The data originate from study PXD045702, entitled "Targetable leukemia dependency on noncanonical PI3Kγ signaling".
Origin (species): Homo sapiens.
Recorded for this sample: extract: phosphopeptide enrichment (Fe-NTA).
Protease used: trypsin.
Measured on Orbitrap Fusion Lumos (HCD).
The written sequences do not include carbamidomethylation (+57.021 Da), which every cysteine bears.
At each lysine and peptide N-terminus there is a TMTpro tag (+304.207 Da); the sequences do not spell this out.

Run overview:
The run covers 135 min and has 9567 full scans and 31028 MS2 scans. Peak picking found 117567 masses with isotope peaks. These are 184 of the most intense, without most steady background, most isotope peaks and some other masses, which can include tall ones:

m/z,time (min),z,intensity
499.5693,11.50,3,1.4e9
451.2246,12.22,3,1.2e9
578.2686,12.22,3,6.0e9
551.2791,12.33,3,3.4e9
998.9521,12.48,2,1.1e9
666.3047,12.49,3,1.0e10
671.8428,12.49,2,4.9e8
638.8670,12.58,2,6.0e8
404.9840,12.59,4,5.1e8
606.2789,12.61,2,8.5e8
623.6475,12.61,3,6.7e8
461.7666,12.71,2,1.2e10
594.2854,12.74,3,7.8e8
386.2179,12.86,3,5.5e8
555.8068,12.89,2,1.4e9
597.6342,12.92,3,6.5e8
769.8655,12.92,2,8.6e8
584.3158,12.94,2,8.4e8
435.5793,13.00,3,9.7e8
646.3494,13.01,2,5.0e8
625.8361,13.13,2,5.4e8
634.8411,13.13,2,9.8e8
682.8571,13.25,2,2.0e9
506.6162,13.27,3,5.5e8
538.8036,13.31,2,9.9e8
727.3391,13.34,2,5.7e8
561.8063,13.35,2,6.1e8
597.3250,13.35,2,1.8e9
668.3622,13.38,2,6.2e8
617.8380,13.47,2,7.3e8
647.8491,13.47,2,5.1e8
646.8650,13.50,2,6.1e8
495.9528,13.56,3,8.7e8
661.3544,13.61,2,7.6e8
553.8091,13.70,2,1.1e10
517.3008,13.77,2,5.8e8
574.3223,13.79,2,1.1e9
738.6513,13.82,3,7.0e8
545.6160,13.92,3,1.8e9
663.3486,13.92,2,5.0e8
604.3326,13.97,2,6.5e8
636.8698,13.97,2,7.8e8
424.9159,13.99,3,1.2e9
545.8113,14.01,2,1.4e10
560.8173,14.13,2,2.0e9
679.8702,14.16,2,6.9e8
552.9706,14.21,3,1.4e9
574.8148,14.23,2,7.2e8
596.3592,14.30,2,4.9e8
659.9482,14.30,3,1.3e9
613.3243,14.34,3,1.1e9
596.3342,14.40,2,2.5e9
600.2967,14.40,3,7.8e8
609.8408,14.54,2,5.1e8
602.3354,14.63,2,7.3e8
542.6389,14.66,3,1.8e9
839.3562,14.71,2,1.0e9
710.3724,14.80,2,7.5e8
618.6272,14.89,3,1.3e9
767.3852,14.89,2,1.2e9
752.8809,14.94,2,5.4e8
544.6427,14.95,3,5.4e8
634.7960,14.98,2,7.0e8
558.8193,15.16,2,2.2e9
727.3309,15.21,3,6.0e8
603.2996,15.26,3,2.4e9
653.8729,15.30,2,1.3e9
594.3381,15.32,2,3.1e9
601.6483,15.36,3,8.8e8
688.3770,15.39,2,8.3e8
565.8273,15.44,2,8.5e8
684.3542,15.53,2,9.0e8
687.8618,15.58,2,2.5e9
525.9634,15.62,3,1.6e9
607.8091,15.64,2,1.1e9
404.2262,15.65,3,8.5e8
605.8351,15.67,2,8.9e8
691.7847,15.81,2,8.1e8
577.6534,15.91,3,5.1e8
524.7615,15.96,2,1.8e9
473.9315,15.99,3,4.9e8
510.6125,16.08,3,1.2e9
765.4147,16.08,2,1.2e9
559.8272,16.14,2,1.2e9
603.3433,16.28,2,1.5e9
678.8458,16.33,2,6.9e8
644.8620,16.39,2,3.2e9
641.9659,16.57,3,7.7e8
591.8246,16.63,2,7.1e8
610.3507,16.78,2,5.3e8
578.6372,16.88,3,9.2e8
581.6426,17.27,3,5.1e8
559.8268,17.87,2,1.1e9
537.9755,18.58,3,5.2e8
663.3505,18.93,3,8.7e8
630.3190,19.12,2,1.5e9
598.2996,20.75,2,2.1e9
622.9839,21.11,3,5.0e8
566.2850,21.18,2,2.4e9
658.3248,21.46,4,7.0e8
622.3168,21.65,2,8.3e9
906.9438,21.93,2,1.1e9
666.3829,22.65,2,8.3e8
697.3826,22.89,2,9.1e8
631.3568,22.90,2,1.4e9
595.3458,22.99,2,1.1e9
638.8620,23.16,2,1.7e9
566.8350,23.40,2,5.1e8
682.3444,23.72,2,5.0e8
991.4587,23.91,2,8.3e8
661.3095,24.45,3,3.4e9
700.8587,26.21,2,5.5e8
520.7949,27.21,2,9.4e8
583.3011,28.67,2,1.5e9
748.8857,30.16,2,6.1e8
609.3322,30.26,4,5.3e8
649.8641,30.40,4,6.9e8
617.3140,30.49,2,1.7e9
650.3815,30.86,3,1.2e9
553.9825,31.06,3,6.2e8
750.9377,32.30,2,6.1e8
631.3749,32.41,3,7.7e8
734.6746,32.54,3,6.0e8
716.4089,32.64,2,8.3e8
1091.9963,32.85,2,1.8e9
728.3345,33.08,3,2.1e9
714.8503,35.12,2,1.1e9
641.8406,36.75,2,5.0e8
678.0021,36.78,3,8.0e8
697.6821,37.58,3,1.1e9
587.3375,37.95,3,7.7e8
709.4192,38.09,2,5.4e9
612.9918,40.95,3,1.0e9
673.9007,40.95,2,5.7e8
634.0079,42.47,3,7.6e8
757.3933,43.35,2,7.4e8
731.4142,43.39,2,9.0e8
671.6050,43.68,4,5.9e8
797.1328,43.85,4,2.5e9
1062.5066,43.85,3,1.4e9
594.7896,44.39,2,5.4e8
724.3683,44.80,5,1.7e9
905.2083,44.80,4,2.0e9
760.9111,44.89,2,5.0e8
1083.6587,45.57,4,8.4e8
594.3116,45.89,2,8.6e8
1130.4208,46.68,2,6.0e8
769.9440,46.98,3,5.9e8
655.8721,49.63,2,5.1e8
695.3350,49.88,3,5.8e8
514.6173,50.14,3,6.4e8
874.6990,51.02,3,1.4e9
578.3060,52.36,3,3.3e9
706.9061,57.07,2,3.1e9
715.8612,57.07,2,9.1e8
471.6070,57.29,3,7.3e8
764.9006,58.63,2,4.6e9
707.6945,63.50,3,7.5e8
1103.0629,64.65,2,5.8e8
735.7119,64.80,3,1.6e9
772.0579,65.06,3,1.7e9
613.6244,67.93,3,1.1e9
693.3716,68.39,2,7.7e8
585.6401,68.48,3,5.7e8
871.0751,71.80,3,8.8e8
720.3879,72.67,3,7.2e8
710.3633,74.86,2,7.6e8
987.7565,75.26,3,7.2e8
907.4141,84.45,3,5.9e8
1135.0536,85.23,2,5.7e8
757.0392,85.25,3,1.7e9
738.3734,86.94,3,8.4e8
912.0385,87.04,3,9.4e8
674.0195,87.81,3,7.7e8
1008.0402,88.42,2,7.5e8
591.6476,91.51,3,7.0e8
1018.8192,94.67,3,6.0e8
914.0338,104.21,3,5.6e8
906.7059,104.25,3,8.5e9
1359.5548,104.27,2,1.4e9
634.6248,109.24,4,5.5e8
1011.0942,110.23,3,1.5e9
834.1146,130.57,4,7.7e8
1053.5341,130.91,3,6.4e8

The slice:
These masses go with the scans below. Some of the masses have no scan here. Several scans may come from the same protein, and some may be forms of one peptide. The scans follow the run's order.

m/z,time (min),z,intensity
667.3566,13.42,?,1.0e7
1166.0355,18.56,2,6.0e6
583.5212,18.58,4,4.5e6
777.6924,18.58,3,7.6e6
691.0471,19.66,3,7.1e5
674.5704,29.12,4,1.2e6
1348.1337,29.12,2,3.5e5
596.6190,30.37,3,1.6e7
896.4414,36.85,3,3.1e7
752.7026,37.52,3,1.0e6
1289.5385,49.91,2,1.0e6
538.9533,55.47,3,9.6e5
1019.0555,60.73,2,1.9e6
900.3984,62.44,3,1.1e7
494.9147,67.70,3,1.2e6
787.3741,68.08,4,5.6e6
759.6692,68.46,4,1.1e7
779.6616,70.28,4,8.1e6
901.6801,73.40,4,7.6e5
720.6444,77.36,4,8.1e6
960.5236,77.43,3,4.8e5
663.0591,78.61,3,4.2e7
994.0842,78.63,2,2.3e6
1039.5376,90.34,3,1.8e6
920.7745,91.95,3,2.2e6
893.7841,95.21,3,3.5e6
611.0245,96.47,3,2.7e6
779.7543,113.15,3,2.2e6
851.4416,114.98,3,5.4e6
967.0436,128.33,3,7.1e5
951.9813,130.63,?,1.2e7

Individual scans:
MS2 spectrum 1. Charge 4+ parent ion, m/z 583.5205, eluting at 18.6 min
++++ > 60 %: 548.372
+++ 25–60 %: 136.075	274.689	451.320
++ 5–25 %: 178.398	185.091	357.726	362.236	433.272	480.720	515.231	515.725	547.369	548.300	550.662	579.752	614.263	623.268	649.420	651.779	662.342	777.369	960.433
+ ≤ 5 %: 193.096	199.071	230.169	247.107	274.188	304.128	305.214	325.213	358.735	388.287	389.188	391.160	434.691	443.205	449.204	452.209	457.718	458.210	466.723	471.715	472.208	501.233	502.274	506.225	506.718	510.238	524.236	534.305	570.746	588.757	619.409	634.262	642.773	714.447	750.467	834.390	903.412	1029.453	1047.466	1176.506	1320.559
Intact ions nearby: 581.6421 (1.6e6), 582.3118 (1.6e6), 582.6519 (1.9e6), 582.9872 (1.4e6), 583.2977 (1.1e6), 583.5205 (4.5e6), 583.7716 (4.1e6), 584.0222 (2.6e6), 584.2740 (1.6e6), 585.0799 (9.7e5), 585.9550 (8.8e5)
What each peak is:
y1+ 451.320
y2+ 548.372
y2++ 274.689
y3+ 649.420
y3++ 325.213
y4+ 750.467
b1+ 362.236
b2+ 433.272
b3+ 548.300
b4+ 662.342
b5+ 777.369
b6+ 834.390
b7-H3PO4+ 903.412
b8-H3PO4+ 960.433
b9-H3PO4+ 1047.466
b10-H3PO4+ 1176.506
b12-H3PO4+ 1320.559
immonium Y 136.075
intact tag 305.214
Sequence: GADNDGS[Phospho]GSESGYTTPK (very high)

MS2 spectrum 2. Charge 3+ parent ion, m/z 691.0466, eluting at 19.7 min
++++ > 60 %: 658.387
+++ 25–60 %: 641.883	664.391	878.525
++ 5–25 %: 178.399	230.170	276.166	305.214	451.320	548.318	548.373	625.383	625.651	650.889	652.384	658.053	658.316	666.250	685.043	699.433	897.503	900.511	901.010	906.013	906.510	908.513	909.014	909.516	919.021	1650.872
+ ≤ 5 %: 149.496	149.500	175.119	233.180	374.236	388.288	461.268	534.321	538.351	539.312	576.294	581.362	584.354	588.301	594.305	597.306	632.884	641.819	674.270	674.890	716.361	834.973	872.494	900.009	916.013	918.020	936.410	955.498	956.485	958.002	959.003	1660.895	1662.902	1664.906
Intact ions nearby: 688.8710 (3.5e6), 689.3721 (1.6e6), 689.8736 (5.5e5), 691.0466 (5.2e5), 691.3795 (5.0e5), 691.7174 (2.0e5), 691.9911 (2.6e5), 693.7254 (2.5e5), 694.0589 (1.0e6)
What each peak is:
y1+ 451.320
y2+ 538.351
y3+ 625.383
y6+ 878.525
y8++ 699.433
b3+ 674.270
b5++ 597.306
b2-H3PO4+ 461.268
b3-H3PO4+ 576.294
b5-H3PO4++ 548.318
b5-H2O++ 588.301
b8-H3PO4++ 674.890
prec-H3PO4+++ 658.387
prec-H2O+++ 685.043
intact tag 305.214
Sequence: S[Phospho]SDSKPGVSSK (moderate); else SS[Phospho]DSKPGVSSK (very low)
Positional isomers that this scan does not fully resolve.

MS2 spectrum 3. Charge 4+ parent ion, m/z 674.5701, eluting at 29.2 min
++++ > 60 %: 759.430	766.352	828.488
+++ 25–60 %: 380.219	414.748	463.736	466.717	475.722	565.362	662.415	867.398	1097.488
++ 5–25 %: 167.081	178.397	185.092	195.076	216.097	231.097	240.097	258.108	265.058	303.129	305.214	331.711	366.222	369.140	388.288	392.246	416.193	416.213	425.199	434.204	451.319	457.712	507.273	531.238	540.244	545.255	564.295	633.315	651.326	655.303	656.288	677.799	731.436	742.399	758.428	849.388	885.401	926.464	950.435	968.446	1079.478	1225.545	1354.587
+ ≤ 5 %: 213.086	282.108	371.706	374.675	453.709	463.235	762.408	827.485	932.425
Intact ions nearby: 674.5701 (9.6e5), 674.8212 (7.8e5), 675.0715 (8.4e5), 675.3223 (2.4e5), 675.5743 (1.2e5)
What each peak is:
y1+ 451.319
y2+ 565.362
y3+ 662.415
y3++ 331.711
y5+ 926.464
y5++ 463.736
b1+ 392.246
b2+ 507.273
b3+ 564.295
b4+ 651.326
b5+ 766.352
b6+ 867.398
b7+ 968.446
b8+ 1097.488
b9+ 1225.545
b10+ 1354.587
y4-H3PO4+ 731.436
y4-H3PO4++ 366.222
y5-H3PO4+ 828.488
y5-H3PO4++ 414.748
b4-H2O+ 633.315
b6-H2O+ 849.388
b7-H2O+ 950.435
b8-H2O+ 1079.478
internal TE-H2O 213.086
internal TN 216.097
internal TE 231.097
internal EQ-H2O 240.097
internal EQ 258.108
internal PS[Phospho] 265.058
internal STN 303.129
internal STNL 416.213
intact tag 305.214
Sequence: SDGSDTTEQESTNLPS[Phospho]PNK (very high)

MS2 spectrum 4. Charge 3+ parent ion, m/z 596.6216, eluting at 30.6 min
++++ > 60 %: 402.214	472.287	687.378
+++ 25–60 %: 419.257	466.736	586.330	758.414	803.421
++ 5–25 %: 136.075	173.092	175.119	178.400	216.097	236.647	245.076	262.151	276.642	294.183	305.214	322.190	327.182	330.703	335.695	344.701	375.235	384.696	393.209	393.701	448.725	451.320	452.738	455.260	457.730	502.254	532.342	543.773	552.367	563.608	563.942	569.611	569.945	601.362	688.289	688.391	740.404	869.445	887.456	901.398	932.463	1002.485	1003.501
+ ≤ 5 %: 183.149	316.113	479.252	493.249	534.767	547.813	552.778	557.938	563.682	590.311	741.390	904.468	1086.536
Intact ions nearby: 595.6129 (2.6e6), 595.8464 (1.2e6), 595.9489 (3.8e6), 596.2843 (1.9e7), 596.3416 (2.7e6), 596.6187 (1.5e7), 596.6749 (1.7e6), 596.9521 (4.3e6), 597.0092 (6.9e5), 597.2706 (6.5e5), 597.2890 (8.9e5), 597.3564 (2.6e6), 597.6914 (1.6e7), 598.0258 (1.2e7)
What each peak is:
y1+ 175.119
y2+ 262.151
y3+ 375.235
y4+ 472.287
y4++ 236.647
y5+ 586.330
y6+ 687.378
y7+ 758.414
y8+ 887.456
y9+ 1002.485
b1+ 419.257
b2+ 532.342
b5+ 901.398
y4-NH3+ 455.260
y7-H2O+ 740.404
y7-NH3+ 741.390
y8-H2O+ 869.445
b3-H3PO4+ 601.362
b4-H3PO4+ 688.391
b5-H3PO4+ 803.421
b6-H3PO4+ 932.463
b7-H3PO4+ 1003.501
internal AT 173.092
internal TN 216.097
internal DE 245.076
internal DEA 316.113
intact tag 305.214
Sequence: NLS[Phospho]SDEATNPISR (moderate); else NLSS[Phospho]DEATNPISR (very low)
Positional isomers that this scan does not fully resolve.

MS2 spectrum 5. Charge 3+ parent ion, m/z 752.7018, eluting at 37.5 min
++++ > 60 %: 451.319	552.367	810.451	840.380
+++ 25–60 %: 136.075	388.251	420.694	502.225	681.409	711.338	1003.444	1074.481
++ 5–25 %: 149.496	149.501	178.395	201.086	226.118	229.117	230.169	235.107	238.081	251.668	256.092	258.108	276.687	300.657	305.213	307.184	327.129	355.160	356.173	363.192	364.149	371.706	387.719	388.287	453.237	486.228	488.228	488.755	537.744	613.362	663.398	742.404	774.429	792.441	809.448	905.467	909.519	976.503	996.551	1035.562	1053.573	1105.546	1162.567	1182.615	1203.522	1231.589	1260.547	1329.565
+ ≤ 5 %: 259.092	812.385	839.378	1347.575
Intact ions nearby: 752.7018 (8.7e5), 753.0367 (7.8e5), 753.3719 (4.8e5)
What each peak is:
y1+ 451.319
y2+ 552.367
y2++ 276.687
y3+ 681.409
y4+ 810.451
y5+ 909.519
y6+ 996.551
y7+ 1053.573
y8+ 1182.615
b1+ 486.228
b3+ 711.338
b4+ 840.380
b5+ 1003.444
b6+ 1074.481
b7+ 1203.522
b8+ 1260.547
b9+ 1347.575
y3-H2O+ 663.398
y4-H2O+ 792.441
y7-H2O+ 1035.562
b3-H3PO4+ 613.362
b4-H3PO4+ 742.404
b5-H3PO4+ 905.467
b6-H3PO4+ 976.503
b7-H3PO4+ 1105.546
b8-H3PO4+ 1162.567
b9-H2O+ 1329.565
a4+ 812.385
internal AE 201.086
internal PQ 226.118
internal VE 229.117
internal YA 235.107
internal QE 258.108
internal EE 259.092
internal PQE 355.160
internal EYA 364.149
immonium Y 136.075
intact tag 305.213
Sequence: T[Phospho]PQEYAEGSVEETK (very high)

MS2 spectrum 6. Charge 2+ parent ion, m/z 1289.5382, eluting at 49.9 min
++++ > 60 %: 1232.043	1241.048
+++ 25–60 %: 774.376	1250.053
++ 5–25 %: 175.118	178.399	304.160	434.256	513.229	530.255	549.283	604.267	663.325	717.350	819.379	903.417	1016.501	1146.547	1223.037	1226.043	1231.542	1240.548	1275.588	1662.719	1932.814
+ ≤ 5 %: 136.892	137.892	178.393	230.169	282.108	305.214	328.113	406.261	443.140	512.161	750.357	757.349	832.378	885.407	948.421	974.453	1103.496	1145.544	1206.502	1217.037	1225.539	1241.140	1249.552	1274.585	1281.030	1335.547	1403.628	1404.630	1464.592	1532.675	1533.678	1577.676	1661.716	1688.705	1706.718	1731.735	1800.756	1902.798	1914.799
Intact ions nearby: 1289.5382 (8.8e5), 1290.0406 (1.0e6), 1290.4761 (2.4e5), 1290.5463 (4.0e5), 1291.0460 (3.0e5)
What each peak is:
y1+ 175.118
y2+ 304.160
y4+ 530.255
y6+ 774.376
y7+ 903.417
y8+ 1016.501
y9+ 1145.544
y10+ 1274.585
y11+ 1403.628
y12+ 1532.675
y13+ 1661.716
b1+ 434.256
b2+ 549.283
b3+ 663.325
b4+ 750.357
y4-NH3+ 513.229
y6-NH3+ 757.349
y7-H2O+ 885.407
b5-H3PO4+ 819.379
b6-H3PO4+ 948.421
b8-H3PO4+ 1206.502
b9-H3PO4+ 1335.547
b10-H3PO4+ 1464.592
b11-H3PO4+ 1577.676
b12-H3PO4+ 1706.718
a1+ 406.261
prec-H3PO4++ 1240.548
prec-NH3++ 1281.030
intact tag 305.214
y9+ isotope 1146.547
y10+ isotope 1275.588
y11+ isotope 1404.630
y12+ isotope 1533.678
y13+ isotope 1662.719
Sequence: EDNSS[Phospho]EEEEEIEPFPEER (high)

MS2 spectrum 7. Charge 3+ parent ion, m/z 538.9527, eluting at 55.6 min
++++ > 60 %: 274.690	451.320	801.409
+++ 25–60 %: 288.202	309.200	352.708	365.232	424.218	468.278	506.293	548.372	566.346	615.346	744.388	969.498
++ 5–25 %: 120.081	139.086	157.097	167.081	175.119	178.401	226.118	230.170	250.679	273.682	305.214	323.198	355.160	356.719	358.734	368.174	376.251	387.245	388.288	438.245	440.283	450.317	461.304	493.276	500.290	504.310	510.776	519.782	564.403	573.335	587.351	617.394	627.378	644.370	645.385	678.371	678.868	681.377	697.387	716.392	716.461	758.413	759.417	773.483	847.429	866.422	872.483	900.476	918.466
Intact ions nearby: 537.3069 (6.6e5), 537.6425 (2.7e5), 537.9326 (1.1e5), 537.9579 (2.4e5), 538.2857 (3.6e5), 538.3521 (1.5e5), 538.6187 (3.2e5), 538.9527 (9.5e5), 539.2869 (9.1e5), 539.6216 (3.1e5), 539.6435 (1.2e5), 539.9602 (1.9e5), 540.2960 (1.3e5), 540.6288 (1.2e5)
What each peak is:
y1+ 451.320
y2+ 548.372
y2++ 274.690
b1+ 468.278
b2+ 615.346
b3+ 744.388
b4+ 801.409
b5+ 900.476
y3-H3PO4+ 617.394
y3-H3PO4++ 309.200
y4-H3PO4+ 716.461
y4-H3PO4++ 358.734
y5-H3PO4+ 773.483
y5-H3PO4++ 387.245
b6-H3PO4+ 969.498
a1+ 440.283
a2+ 587.351
a3+ 716.392
a5+ 872.483
prec-H3PO4+++ 506.293
internal GV 157.097
immonium F 120.081
intact tag 305.214
Sequence: YFEGVS[Phospho]PK (very high)

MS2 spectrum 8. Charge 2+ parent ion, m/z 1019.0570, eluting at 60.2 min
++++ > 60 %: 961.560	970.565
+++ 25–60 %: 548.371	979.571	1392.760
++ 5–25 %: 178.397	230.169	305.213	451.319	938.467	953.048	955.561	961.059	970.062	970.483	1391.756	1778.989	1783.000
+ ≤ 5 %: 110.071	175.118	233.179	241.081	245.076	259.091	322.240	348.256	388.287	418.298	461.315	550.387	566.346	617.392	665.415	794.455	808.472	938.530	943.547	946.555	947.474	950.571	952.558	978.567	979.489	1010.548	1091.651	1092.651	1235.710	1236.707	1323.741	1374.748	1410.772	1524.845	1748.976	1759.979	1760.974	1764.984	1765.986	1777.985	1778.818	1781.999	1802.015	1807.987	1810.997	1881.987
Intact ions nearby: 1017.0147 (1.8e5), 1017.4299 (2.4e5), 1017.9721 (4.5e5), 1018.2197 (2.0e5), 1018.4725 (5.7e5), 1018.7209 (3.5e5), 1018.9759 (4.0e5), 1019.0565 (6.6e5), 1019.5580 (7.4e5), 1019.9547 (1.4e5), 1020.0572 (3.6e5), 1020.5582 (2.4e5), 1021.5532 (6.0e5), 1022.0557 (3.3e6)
What each peak is:
y1+ 451.319
y2+ 548.371
b1+ 461.315
b5+ 978.567
b6+ 1091.651
b8+ 1235.710
y3-H3PO4+ 617.392
b10-H3PO4+ 1391.756
a5+ 950.571
prec-H3PO4++ 970.062
prec-NH3++ 1010.548
intact tag 305.213
b6+ isotope 1092.651
b8+ isotope 1236.707
Sequence: RFIQELSGSS[Phospho]PK (moderate); else RFIQELSGS[Phospho]SPK (very low)
Positional isomers that this scan does not fully resolve.

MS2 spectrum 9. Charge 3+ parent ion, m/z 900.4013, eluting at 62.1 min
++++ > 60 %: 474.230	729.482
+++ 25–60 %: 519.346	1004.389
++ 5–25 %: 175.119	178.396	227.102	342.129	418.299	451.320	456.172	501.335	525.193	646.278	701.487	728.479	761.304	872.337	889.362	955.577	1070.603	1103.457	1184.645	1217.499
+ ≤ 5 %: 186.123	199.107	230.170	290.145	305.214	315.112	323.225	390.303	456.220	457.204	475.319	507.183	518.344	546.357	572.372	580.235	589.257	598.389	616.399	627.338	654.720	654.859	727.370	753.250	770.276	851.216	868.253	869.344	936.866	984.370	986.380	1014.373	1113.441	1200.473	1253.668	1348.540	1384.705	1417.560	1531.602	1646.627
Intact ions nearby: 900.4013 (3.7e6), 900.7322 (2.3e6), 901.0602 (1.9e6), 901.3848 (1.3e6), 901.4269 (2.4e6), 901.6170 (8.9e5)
What each peak is:
y1+ 175.119
y2+ 290.145
y4+ 474.230
y5+ 589.257
y6+ 646.278
y7+ 761.304
y8+ 889.362
y9+ 1004.389
y10+ 1103.457
y11+ 1217.499
y12+ 1348.540
b1+ 418.299
b2+ 519.346
b3+ 616.399
b4+ 729.482
b6+ 955.577
b7+ 1070.603
b8+ 1184.645
y4-H2O+ 456.220
y4-NH3+ 457.204
y8-NH3+ 872.337
y9-H2O+ 986.380
y11-NH3+ 1200.473
y13-H3PO4+ 1417.560
y14-H3PO4+ 1531.602
y15-H3PO4+ 1646.627
y17-H3PO4++ 936.866
b2-H2O+ 501.335
b3-H2O+ 598.389
b9-H3PO4+ 1253.668
b10-H3PO4+ 1384.705
a1+ 390.303
a4+ 701.487
internal TP 199.107
internal PE 227.102
internal PED 342.129
internal PEDN 456.172
intact tag 305.214
Sequence: LTPLPEDNS[Phospho]MNVDQDGDPSDR (very high)

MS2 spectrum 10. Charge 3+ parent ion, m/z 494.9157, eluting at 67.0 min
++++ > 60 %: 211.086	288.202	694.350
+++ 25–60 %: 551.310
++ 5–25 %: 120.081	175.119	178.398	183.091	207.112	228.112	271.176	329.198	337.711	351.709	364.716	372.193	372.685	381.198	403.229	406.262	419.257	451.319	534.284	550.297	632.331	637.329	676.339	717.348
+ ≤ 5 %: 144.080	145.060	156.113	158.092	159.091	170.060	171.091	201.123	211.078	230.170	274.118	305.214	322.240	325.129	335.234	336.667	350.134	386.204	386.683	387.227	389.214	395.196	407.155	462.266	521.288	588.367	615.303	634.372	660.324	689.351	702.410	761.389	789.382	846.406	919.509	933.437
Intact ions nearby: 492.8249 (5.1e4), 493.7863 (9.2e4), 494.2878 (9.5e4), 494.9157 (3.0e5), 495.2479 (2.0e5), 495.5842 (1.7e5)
What each peak is:
y1+ 175.119
y2+ 288.202
y3+ 403.229
y4+ 550.297
y5+ 637.329
y6+ 694.350
b1+ 419.257
b2+ 534.284
b4+ 789.382
b5+ 846.406
b6+ 933.437
y1-NH3+ 158.092
y2-NH3+ 271.176
y3-NH3+ 386.204
y6-H2O+ 676.339
a4+ 761.389
internal GS 145.060
internal SFD 350.134
internal GSFD 407.155
immonium F 120.081
immonium W 159.091
intact tag 305.214
Sequence: NDS[Dehydrated]WGSFDLR (high)

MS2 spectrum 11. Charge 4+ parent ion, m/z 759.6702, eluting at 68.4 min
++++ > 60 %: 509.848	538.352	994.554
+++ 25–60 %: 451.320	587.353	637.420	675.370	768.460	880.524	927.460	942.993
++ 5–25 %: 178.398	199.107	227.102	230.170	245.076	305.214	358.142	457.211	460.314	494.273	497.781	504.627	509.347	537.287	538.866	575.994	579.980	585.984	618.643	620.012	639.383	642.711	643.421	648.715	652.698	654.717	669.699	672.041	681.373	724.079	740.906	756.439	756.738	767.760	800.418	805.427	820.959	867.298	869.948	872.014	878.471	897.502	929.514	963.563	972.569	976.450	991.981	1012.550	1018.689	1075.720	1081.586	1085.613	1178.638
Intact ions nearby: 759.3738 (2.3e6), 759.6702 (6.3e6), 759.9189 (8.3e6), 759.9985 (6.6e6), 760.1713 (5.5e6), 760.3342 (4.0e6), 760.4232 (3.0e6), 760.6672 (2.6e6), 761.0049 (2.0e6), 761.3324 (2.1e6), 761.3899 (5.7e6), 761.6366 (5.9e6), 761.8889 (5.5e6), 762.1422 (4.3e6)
What each peak is:
y1+ 451.320
y2+ 538.352
y3+ 637.420
y4+ 768.460
y5+ 897.502
y6+ 994.554
y6++ 497.781
y7+ 1081.586
y8+ 1178.638
b4++ 587.353
b10++ 929.514
b10+++ 620.012
b12+++ 681.373
b14+++ 756.738
b15+++ 800.418
b3-H3PO4+ 643.421
b4-H3PO4+ 1075.720
b10-H3PO4++ 880.524
b12-H3PO4++ 972.569
b12-H2O++ 1012.550
b14-H3PO4++ 1085.613
internal PE-CO 199.107
internal PE 227.102
internal PEM 358.142
internal PEMV 457.211
intact tag 305.214
Sequence: RLS[Phospho]KPPFQTNPSPEMVSK (very high)

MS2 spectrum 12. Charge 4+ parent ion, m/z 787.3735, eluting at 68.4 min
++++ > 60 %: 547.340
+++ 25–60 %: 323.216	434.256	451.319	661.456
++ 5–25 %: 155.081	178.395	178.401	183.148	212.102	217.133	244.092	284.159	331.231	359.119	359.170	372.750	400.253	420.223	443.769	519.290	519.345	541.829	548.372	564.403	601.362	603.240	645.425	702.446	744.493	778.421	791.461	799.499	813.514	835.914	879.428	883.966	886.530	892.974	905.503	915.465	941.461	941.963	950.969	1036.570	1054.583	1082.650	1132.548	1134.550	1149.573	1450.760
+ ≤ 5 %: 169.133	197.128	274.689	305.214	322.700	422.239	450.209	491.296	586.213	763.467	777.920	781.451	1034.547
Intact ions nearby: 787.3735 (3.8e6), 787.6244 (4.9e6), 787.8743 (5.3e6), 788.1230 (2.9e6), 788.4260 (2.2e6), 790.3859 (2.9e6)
What each peak is:
y1+ 451.319
y2+ 564.403
y3+ 661.456
y3++ 331.231
b1+ 434.256
b2+ 547.340
b4+ 791.461
b5+ 905.503
b6+ 1034.547
b7+ 1149.573
y4-H3PO4+ 744.493
y4-H3PO4++ 372.750
b7-NH3+ 1132.548
a2+ 519.345
a4+ 763.467
internal GP 155.081
internal PN 212.102
internal NE 244.092
internal NED 359.119
internal PFN 359.170
internal PNTH 450.209
internal PFNED 603.240
intact tag 305.214
Sequence: EIPFNEDPNPNTHSSGPS[Phospho]T[Phospho]PLK (very low); else EIPFNEDPNPNTHSS[Phospho]GPST[Phospho]PLK (very low); else EIPFNEDPNPNTHS[Phospho]SGPST[Phospho]PLK (very low); else EIPFNEDPNPNT[Phospho]HSSGPST[Phospho]PLK (very low)
Positional isomers that this scan does not fully resolve.

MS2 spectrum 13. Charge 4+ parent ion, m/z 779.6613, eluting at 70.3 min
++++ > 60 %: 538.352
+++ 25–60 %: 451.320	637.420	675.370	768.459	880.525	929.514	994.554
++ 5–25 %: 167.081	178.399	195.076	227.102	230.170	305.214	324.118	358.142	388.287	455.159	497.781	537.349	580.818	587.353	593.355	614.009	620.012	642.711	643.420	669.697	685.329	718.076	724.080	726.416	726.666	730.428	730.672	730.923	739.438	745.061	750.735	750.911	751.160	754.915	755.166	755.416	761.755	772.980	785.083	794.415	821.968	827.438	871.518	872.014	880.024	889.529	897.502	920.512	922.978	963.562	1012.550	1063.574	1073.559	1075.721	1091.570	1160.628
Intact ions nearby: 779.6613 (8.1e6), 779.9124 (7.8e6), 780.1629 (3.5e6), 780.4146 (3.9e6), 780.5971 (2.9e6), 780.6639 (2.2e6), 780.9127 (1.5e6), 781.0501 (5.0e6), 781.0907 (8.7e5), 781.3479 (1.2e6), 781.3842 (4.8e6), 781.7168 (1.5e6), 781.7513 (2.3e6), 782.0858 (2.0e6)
Against scan 11, this peptide measures about 79.96 Da heavier. Recurring here: that scan's b10+++, y1+, y2+, y3+, y4+, y5+, y6+ and y6++.
What each peak is:
y1+ 451.320
y2+ 538.352
y3+ 637.420
y4+ 768.459
y5+ 897.502
y6+ 994.554
y6++ 497.781
b4++ 587.353
b8++ 821.968
b10++ 929.514
b10+++ 620.012
y7-H3PO4+ 1063.574
y8-H3PO4+ 1160.628
y8-H3PO4++ 580.818
y14-H3PO4++ 922.978
b3-H3PO4+ 643.420
b4-H3PO4+ 1075.721
b8-H3PO4++ 772.980
b10-H3PO4++ 880.525
b10-H2O++ 920.512
b12-H3PO4++ 1012.550
prec-H3PO4++++ 755.166
internal PE 227.102
internal PEM 358.142
internal PPFQTN 685.329
internal S[Phospho]KPP 794.415
intact tag 305.214
prec-H3PO4++++ isotope 755.416
Sequence: RLS[Phospho]KPPFQTNPS[Phospho]PEMVSK (very high)

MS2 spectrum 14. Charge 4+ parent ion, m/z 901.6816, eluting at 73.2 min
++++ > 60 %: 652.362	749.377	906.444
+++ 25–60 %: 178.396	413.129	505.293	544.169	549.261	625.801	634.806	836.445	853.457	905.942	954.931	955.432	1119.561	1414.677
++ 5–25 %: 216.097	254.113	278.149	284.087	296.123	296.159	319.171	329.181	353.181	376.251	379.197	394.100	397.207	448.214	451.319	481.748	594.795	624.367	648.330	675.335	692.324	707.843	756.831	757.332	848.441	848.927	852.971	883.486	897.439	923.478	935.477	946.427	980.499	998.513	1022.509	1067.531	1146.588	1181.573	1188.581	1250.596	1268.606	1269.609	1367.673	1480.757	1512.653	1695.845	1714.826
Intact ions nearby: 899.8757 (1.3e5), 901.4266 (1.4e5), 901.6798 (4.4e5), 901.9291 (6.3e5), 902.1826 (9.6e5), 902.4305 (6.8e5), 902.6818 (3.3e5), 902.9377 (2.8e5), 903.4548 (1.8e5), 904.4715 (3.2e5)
What each peak is:
y3+ 319.171
y4+ 448.214
y5+ 549.261
y6+ 648.330
y7+ 749.377
y8+ 848.441
y9+ 935.477
y10+ 1022.509
y11+ 1119.561
y14+ 1512.653
y14++ 756.831
y18++ 954.931
b1+ 376.251
b2+ 505.293
b3+ 652.362
b5+ 836.445
b6+ 923.478
b7+ 980.499
b8+ 1067.531
b9+ 1181.573
b10+ 1268.606
b11+ 1367.673
b12+ 1480.757
b14+ 1695.845
y4-NH3++ 216.097
y12-H3PO4+ 1188.581
y12-H3PO4++ 594.795
y14-H3PO4+ 1414.677
y14-H3PO4++ 707.843
y18-H3PO4++ 905.942
b10-H2O+ 1250.596
a3+ 624.367
internal TPP-H2O 278.149
internal TPP 296.159
internal LNT 329.181
internal PES[Phospho] 394.100
internal TPPT 397.207
y14++ isotope 757.332
y18-H3PO4++ isotope 906.444
y18++ isotope 955.432
b10+ isotope 1269.609
Sequence: AEFPSSGSNSVLNTPPTTPES[Phospho]PSSVTVTEGSR (very high)

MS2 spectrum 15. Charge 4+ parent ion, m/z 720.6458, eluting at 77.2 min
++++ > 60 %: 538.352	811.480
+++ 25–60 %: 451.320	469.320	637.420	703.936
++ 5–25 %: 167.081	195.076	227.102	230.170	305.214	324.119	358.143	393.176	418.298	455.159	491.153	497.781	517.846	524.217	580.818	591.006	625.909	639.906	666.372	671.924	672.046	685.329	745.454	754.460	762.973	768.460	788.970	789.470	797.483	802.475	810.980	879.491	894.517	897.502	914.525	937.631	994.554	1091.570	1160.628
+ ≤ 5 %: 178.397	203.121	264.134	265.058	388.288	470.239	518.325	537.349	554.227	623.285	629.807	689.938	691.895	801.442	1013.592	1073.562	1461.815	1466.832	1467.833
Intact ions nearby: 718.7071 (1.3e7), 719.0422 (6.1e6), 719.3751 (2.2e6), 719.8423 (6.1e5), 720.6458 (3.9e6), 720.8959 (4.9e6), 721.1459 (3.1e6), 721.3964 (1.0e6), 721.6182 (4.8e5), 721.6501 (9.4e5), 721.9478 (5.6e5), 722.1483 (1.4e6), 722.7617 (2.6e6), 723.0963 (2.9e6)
Compared with scan 11, the neutral mass is about 156.10 Da lighter. Shared peaks include scan 11's y1+, y2+, y3+, y4+, y5+, y6+ and y6++.
What each peak is:
y1+ 451.320
y2+ 538.352
y3+ 637.420
y4+ 768.460
y5+ 897.502
y6+ 994.554
y6++ 497.781
y8++ 629.807
b1+ 418.298
b3+ 937.631
b3++ 469.320
b4++ 517.846
b6++ 639.906
b7++ 703.936
b8++ 754.460
b9++ 811.480
y5-H2O+ 879.491
y8-H3PO4+ 1160.628
y8-H3PO4++ 580.818
b8-H2O++ 745.454
b9-H2O++ 802.475
b11-H3PO4++ 894.517
internal PE 227.102
internal PS[Phospho] 265.058
internal PEM 358.143
internal PPFQ 470.239
internal PS[Phospho]PE 491.153
internal PPFQTN 685.329
intact tag 305.214
Sequence: LSKPPFQTNPS[Phospho]PEMVSK (very high)

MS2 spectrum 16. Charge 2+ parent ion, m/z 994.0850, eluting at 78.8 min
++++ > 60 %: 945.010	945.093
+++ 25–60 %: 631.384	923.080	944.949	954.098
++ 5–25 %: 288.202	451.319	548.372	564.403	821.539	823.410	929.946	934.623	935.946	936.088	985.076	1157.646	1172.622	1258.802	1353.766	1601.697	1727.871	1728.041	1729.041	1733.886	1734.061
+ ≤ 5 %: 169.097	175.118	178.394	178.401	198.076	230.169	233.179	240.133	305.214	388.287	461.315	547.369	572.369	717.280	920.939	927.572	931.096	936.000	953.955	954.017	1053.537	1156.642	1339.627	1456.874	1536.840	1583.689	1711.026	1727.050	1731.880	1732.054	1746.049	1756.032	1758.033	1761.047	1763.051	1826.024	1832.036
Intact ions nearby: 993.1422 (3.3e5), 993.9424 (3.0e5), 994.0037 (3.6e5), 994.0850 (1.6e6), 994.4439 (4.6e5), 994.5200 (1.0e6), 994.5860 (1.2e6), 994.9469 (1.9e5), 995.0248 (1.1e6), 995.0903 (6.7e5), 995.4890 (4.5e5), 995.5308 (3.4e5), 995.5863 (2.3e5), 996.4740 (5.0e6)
What each peak is:
y1+ 451.319
y2+ 564.403
y5+ 821.539
y6+ 934.623
y9+ 1258.802
b1+ 461.315
b6+ 1053.537
b11+ 1536.840
y8-H2O++ 572.369
b3-H3PO4+ 631.384
prec-H3PO4++ 945.093
prec-H2O++ 985.076
intact tag 305.214
Sequence: RTS[Phospho]PQVLGSILK (high)

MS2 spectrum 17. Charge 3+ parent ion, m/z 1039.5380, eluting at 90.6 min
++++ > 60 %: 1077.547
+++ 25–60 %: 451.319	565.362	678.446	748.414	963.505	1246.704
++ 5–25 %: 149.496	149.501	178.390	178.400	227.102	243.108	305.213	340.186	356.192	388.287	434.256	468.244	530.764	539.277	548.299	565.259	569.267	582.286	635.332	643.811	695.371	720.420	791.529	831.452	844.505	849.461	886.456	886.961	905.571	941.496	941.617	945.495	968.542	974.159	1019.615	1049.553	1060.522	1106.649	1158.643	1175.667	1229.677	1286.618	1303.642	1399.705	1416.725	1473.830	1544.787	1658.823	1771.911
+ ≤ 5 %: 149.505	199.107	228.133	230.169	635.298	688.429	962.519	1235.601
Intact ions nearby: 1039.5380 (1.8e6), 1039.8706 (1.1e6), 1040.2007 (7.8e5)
What each peak is:
y1+ 451.319
y2+ 565.362
y3+ 678.446
y4+ 791.529
y5+ 905.571
y6+ 1019.615
y7+ 1106.649
b1+ 434.256
b2+ 548.299
b3+ 635.332
b4+ 748.414
b5+ 849.461
b6+ 963.505
b7+ 1077.547
b9+ 1303.642
b10+ 1416.725
b11+ 1544.787
b12+ 1658.823
b13+ 1771.911
y8-H3PO4+ 1175.667
y9-H3PO4+ 1246.704
y11-H3PO4+ 1473.830
b5-H2O+ 831.452
b6-H2O+ 945.495
b7-NH3+ 1060.522
b9-NH3+ 1286.618
b10-NH3+ 1399.705
a4+ 720.420
a7+ 1049.553
internal PE-CO 199.107
internal PE 227.102
internal NI 228.133
internal QN 243.108
internal PEL 340.186
internal LQN 356.192
internal PELQ 468.244
internal PELQN 582.286
internal PELQNI 695.371
intact tag 305.213
Sequence: ENSLTNNPELQNIAS[Phospho]SNNLLNK selected as M+1 (high); else ENSLTNNPELQNIASS[Phospho]NNLLNK selected as M+1 (very low)
Positional isomers that this scan does not fully resolve.

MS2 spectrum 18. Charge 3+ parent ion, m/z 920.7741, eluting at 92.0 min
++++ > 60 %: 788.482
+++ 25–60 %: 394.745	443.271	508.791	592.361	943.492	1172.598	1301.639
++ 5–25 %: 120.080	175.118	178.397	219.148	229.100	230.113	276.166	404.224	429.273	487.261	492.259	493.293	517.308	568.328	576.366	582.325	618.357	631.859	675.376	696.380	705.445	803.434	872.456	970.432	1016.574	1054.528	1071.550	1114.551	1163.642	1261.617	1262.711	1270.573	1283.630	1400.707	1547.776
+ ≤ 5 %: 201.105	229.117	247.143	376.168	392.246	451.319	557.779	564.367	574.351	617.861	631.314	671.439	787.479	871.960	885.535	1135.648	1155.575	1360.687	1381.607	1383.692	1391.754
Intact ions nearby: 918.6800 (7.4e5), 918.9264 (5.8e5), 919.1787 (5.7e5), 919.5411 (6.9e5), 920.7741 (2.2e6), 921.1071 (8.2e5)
What each peak is:
y1+ 175.118
y2+ 276.166
y3+ 404.224
y4+ 517.308
y5+ 618.357
y6+ 675.376
y7+ 803.434
y8+ 970.432
y11+ 1270.573
b1+ 392.246
b2+ 493.293
b3+ 592.361
b4+ 705.445
b7+ 1114.551
b8+ 1261.617
b9+ 1360.687
y8-H3PO4+ 872.456
y9-H3PO4+ 943.492
y10-H3PO4+ 1071.550
y11-H3PO4+ 1172.598
y12-H3PO4+ 1301.639
y12-H2O+ 1381.607
y13-H3PO4+ 1400.707
y14-H3PO4+ 1547.776
b3-H2O+ 574.351
b5-H3PO4+ 788.482
b6-H3PO4+ 885.535
b7-H3PO4+ 1016.574
b8-H3PO4+ 1163.642
b9-H3PO4+ 1262.711
b10-H3PO4+ 1391.754
a3+ 564.367
internal PM-CO 201.105
internal FV-CO 219.148
internal PM 229.100
internal VE 229.117
internal TQ 230.113
internal FV 247.143
internal PMF 376.168
immonium F 120.080
Sequence: STVLT[Phospho]PMFVETQAS[Phospho]QGTLQTR selected as M+1 (very high)

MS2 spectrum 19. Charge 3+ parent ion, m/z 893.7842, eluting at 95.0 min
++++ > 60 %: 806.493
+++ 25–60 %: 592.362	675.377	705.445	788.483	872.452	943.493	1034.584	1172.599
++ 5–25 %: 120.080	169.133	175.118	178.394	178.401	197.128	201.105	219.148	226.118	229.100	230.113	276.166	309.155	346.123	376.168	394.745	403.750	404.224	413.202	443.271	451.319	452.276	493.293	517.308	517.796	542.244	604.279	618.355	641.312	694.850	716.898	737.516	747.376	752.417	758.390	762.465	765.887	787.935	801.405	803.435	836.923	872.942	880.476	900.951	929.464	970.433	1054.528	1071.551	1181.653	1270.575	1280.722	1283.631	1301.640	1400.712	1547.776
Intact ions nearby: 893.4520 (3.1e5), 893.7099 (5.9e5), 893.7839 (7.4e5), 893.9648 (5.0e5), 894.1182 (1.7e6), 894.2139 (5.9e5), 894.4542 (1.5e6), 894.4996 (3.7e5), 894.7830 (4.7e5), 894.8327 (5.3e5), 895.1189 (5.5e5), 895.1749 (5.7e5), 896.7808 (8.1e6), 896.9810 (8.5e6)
What each peak is:
y1+ 175.118
y2+ 276.166
y3+ 404.224
y4+ 517.308
y5+ 618.355
y6+ 675.377
y7+ 803.435
y8+ 970.433
y11+ 1270.575
b2+ 493.293
b3+ 592.362
b4+ 705.445
b5+ 806.493
b7+ 1034.584
b8+ 1181.653
b9+ 1280.722
y8-H3PO4+ 872.452
y9-H3PO4+ 943.493
y10-H3PO4+ 1071.551
y11-H3PO4+ 1172.599
y12-H3PO4+ 1301.640
y13-H3PO4+ 1400.712
y14-H3PO4+ 1547.776
b5-H2O+ 788.483
internal PM-CO 201.105
internal PM 229.100
internal TQ 230.113
internal PMF 376.168
internal PMFVE 604.279
immonium F 120.080
Sequence: STVLTPMFVETQAS[Phospho]QGTLQTR (very high)

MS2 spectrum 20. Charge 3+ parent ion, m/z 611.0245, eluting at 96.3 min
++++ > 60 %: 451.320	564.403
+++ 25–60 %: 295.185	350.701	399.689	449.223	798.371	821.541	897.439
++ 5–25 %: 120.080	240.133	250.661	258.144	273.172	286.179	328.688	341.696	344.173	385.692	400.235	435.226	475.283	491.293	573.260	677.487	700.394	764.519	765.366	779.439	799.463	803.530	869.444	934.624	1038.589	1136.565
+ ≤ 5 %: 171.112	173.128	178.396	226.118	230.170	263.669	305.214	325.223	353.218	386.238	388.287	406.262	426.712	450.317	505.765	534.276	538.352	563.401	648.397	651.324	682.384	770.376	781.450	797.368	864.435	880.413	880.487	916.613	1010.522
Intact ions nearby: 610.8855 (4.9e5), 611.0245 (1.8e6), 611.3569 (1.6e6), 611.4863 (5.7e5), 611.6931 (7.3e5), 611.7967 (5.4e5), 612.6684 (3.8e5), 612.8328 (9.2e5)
Compared with scan 16, this peptide measures about 156.10 Da lighter. Shared peaks include that scan's y1+, y2+, y5+ and y6+. Moved by the same mass: that scan's b6+ to 897.439 (b5+ here).
What each peak is:
y1+ 451.320
y2+ 564.403
y3+ 677.487
y4+ 764.519
y5+ 821.541
y6+ 934.624
b1+ 406.262
b2+ 573.260
b4+ 798.371
b5+ 897.439
b6+ 1010.522
y5-H2O+ 803.530
y6-H2O+ 916.613
b2-H3PO4+ 475.283
b4-H3PO4+ 700.394
b5-H3PO4+ 799.463
b5-NH3+ 880.413
b8-H2O+ 1136.565
a4+ 770.376
a5+ 869.444
internal LG 171.112
internal PQ 226.118
internal LGS-H2O 240.133
internal LGS 258.144
intact tag 305.214
Sequence: TS[Phospho]PQVLGSILK (very high)

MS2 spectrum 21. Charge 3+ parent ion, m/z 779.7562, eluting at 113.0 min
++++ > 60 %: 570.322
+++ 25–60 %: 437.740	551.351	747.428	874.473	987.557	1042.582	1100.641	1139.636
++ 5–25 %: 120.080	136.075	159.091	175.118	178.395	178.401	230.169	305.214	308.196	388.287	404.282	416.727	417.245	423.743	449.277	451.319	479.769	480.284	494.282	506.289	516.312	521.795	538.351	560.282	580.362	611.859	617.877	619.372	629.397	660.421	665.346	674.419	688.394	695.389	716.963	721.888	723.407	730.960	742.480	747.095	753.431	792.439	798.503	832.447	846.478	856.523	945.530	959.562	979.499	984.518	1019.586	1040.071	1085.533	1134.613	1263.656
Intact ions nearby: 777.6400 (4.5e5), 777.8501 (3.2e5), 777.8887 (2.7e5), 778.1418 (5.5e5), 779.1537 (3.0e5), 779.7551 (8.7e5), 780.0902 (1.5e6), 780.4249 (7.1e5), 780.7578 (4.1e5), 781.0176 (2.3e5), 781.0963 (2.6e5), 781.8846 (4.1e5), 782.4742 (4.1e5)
What each peak is:
y1+ 451.319
y2+ 580.362
y3+ 695.389
y4+ 832.447
y4++ 416.727
y5+ 945.530
y6+ 1042.582
y6++ 521.795
y7+ 1139.636
y7++ 570.322
b2+ 506.289
b3+ 619.372
b6+ 1085.533
b4-H3PO4+ 688.394
b5-H3PO4+ 874.473
b6-H3PO4+ 987.557
b7-H3PO4+ 1100.641
prec-H3PO4+++ 747.095
internal LPP 308.196
internal PPIHD 560.282
immonium W 159.091
intact tag 305.214
Sequence: SNIS[Phospho]WILPPIHDEK (very high)

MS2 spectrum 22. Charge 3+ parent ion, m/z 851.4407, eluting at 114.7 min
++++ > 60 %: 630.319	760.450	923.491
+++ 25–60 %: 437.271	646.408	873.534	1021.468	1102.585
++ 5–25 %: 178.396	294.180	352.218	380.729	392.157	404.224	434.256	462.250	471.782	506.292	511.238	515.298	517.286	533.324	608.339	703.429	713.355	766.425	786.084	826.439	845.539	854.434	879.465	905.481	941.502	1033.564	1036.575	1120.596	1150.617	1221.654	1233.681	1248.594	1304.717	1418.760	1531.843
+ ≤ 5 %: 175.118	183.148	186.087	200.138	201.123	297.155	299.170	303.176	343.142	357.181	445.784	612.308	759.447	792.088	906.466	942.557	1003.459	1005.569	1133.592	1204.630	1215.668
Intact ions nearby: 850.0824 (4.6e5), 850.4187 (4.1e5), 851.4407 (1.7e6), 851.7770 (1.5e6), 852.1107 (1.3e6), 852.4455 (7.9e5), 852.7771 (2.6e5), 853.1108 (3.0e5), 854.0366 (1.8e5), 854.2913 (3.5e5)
What each peak is:
y1+ 175.118
y2+ 303.176
y3+ 404.224
y5+ 630.319
y8+ 1021.468
y8++ 511.238
y10+ 1248.594
b1+ 434.256
b2+ 533.324
b3+ 646.408
b4+ 703.429
b5+ 760.450
b6+ 873.534
b7+ 1033.564
b8+ 1120.596
b9+ 1233.681
b10+ 1304.717
b11+ 1418.760
b12+ 1531.843
y5-H2O+ 612.308
y6-H3PO4+ 713.355
y6-H3PO4++ 357.181
y7-H3PO4+ 826.439
y8-H3PO4+ 923.491
y8-H2O+ 1003.459
y8-H3PO4++ 462.250
y9-H3PO4+ 1036.575
y10-H3PO4+ 1150.617
y11-H3PO4+ 1221.654
b8-H2O+ 1102.585
b9-H2O+ 1215.668
a6+ 845.539
a7+ 1005.569
internal AN 186.087
internal SL 201.123
internal LAN 299.170
internal PLT[Phospho] 392.157
Sequence: EVIGGLCSLANIPLT[Phospho]PETQR (very high)

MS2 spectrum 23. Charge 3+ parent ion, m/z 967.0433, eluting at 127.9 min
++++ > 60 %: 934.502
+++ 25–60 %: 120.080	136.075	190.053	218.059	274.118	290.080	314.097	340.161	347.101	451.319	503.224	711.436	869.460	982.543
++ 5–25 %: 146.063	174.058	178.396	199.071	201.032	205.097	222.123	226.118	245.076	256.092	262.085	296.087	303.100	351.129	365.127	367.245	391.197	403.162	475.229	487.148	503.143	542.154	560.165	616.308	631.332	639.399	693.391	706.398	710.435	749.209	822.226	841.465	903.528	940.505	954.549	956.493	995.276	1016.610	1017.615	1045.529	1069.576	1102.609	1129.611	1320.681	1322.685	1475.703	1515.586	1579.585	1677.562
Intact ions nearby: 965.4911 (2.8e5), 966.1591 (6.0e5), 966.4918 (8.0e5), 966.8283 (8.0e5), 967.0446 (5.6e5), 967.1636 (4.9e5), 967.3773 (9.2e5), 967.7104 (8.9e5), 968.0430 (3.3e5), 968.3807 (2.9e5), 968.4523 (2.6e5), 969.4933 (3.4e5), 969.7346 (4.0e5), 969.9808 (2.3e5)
What each peak is: no ion series assigned
Sequence: unknown

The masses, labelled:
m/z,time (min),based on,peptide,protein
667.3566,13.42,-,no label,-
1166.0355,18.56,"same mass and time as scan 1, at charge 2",GADNDGS[Phospho]GSESGYTTPK,NUFIP2
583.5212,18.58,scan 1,GADNDGS[Phospho]GSESGYTTPK,NUFIP2
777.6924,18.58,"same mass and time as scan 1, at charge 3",GADNDGS[Phospho]GSESGYTTPK,NUFIP2
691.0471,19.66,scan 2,S[Phospho]SDSKPGVSSK (site uncertain),NUFIP2
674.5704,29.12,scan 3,SDGSDTTEQESTNLPS[Phospho]PNK,CRYBG3
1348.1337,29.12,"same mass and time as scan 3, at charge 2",SDGSDTTEQESTNLPS[Phospho]PNK,CRYBG3
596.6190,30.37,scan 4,NLS[Phospho]SDEATNPISR (site uncertain),NUFIP2
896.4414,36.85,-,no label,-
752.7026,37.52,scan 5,T[Phospho]PQEYAEGSVEETK,CRYBG3
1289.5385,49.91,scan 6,EDNSS[Phospho]EEEEEIEPFPEER,ARID4B
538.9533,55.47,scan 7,YFEGVS[Phospho]PK,PRKDC
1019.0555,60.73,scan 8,RFIQELSGSS[Phospho]PK (site uncertain),TFAP4
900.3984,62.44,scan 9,LTPLPEDNS[Phospho]MNVDQDGDPSDR,PRKDC
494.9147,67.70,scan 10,NDS[Dehydrated]WGSFDLR,NUFIP2
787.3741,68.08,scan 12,EIPFNEDPNPNTHSSGPS[Phospho]T[Phospho]PLK (site uncertain),C2CD5
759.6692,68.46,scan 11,RLS[Phospho]KPPFQTNPSPEMVSK,ARID4B
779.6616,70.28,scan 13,RLS[Phospho]KPPFQTNPS[Phospho]PEMVSK,ARID4B
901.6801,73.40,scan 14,AEFPSSGSNSVLNTPPTTPES[Phospho]PSSVTVTEGSR,ARID4B
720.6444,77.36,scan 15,LSKPPFQTNPS[Phospho]PEMVSK,ARID4B
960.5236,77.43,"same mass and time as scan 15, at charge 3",LSKPPFQTNPS[Phospho]PEMVSK,ARID4B
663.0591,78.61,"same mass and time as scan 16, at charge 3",RTS[Phospho]PQVLGSILK,NUFIP2
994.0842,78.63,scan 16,RTS[Phospho]PQVLGSILK,NUFIP2
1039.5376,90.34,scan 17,ENSLTNNPELQNIAS[Phospho]SNNLLNK selected as M+1 (site uncertain),CRYBG3
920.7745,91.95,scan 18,STVLT[Phospho]PMFVETQAS[Phospho]QGTLQTR selected as M+1,PRKDC
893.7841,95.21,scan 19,STVLTPMFVETQAS[Phospho]QGTLQTR,PRKDC
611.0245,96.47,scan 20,TS[Phospho]PQVLGSILK,NUFIP2
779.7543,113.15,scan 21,SNIS[Phospho]WILPPIHDEK,CRYBG3
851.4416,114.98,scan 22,EVIGGLCSLANIPLT[Phospho]PETQR,TFAP4
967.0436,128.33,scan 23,no label,-
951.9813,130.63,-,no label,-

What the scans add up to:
- Scans 1, 2, 4, 10, 16 and 20: 6 peptides of FMR1-interacting protein NUFIP2 (NUFIP2, Q7Z417). These scans cover residues 110-122, 206-222, 303-313, 570-581 and 650-659 of its 695 residues.
- Scans 3, 5, 17 and 21: 4 peptides of Very large A-kinase anchor protein (CRYBG3, Q68DQ2). These scans cover residues 314-335, 442-460, 938-951 and 1895-1908 of its 2970 residues.
- Scans 6, 11, 13, 14 and 15: 4 peptides of AT-rich interactive domain-containing protein 4B (ARID4B, Q4LE39). These scans cover residues 292-309, 664-681 and 1009-1040 of its 1312 residues.
- Scans 7, 9, 18 and 19: 3 peptides of DNA-dependent protein kinase catalytic subunit (PRKDC, P78527). These scans cover residues 682-689, 2599-2619 and 3197-3217 of its 4128 residues.
- Scans 8 and 22: 2 peptides of Transcription factor AP-4 (TFAP4, Q01664). These scans cover residues 23-42 and 115-126 of its 338 residues.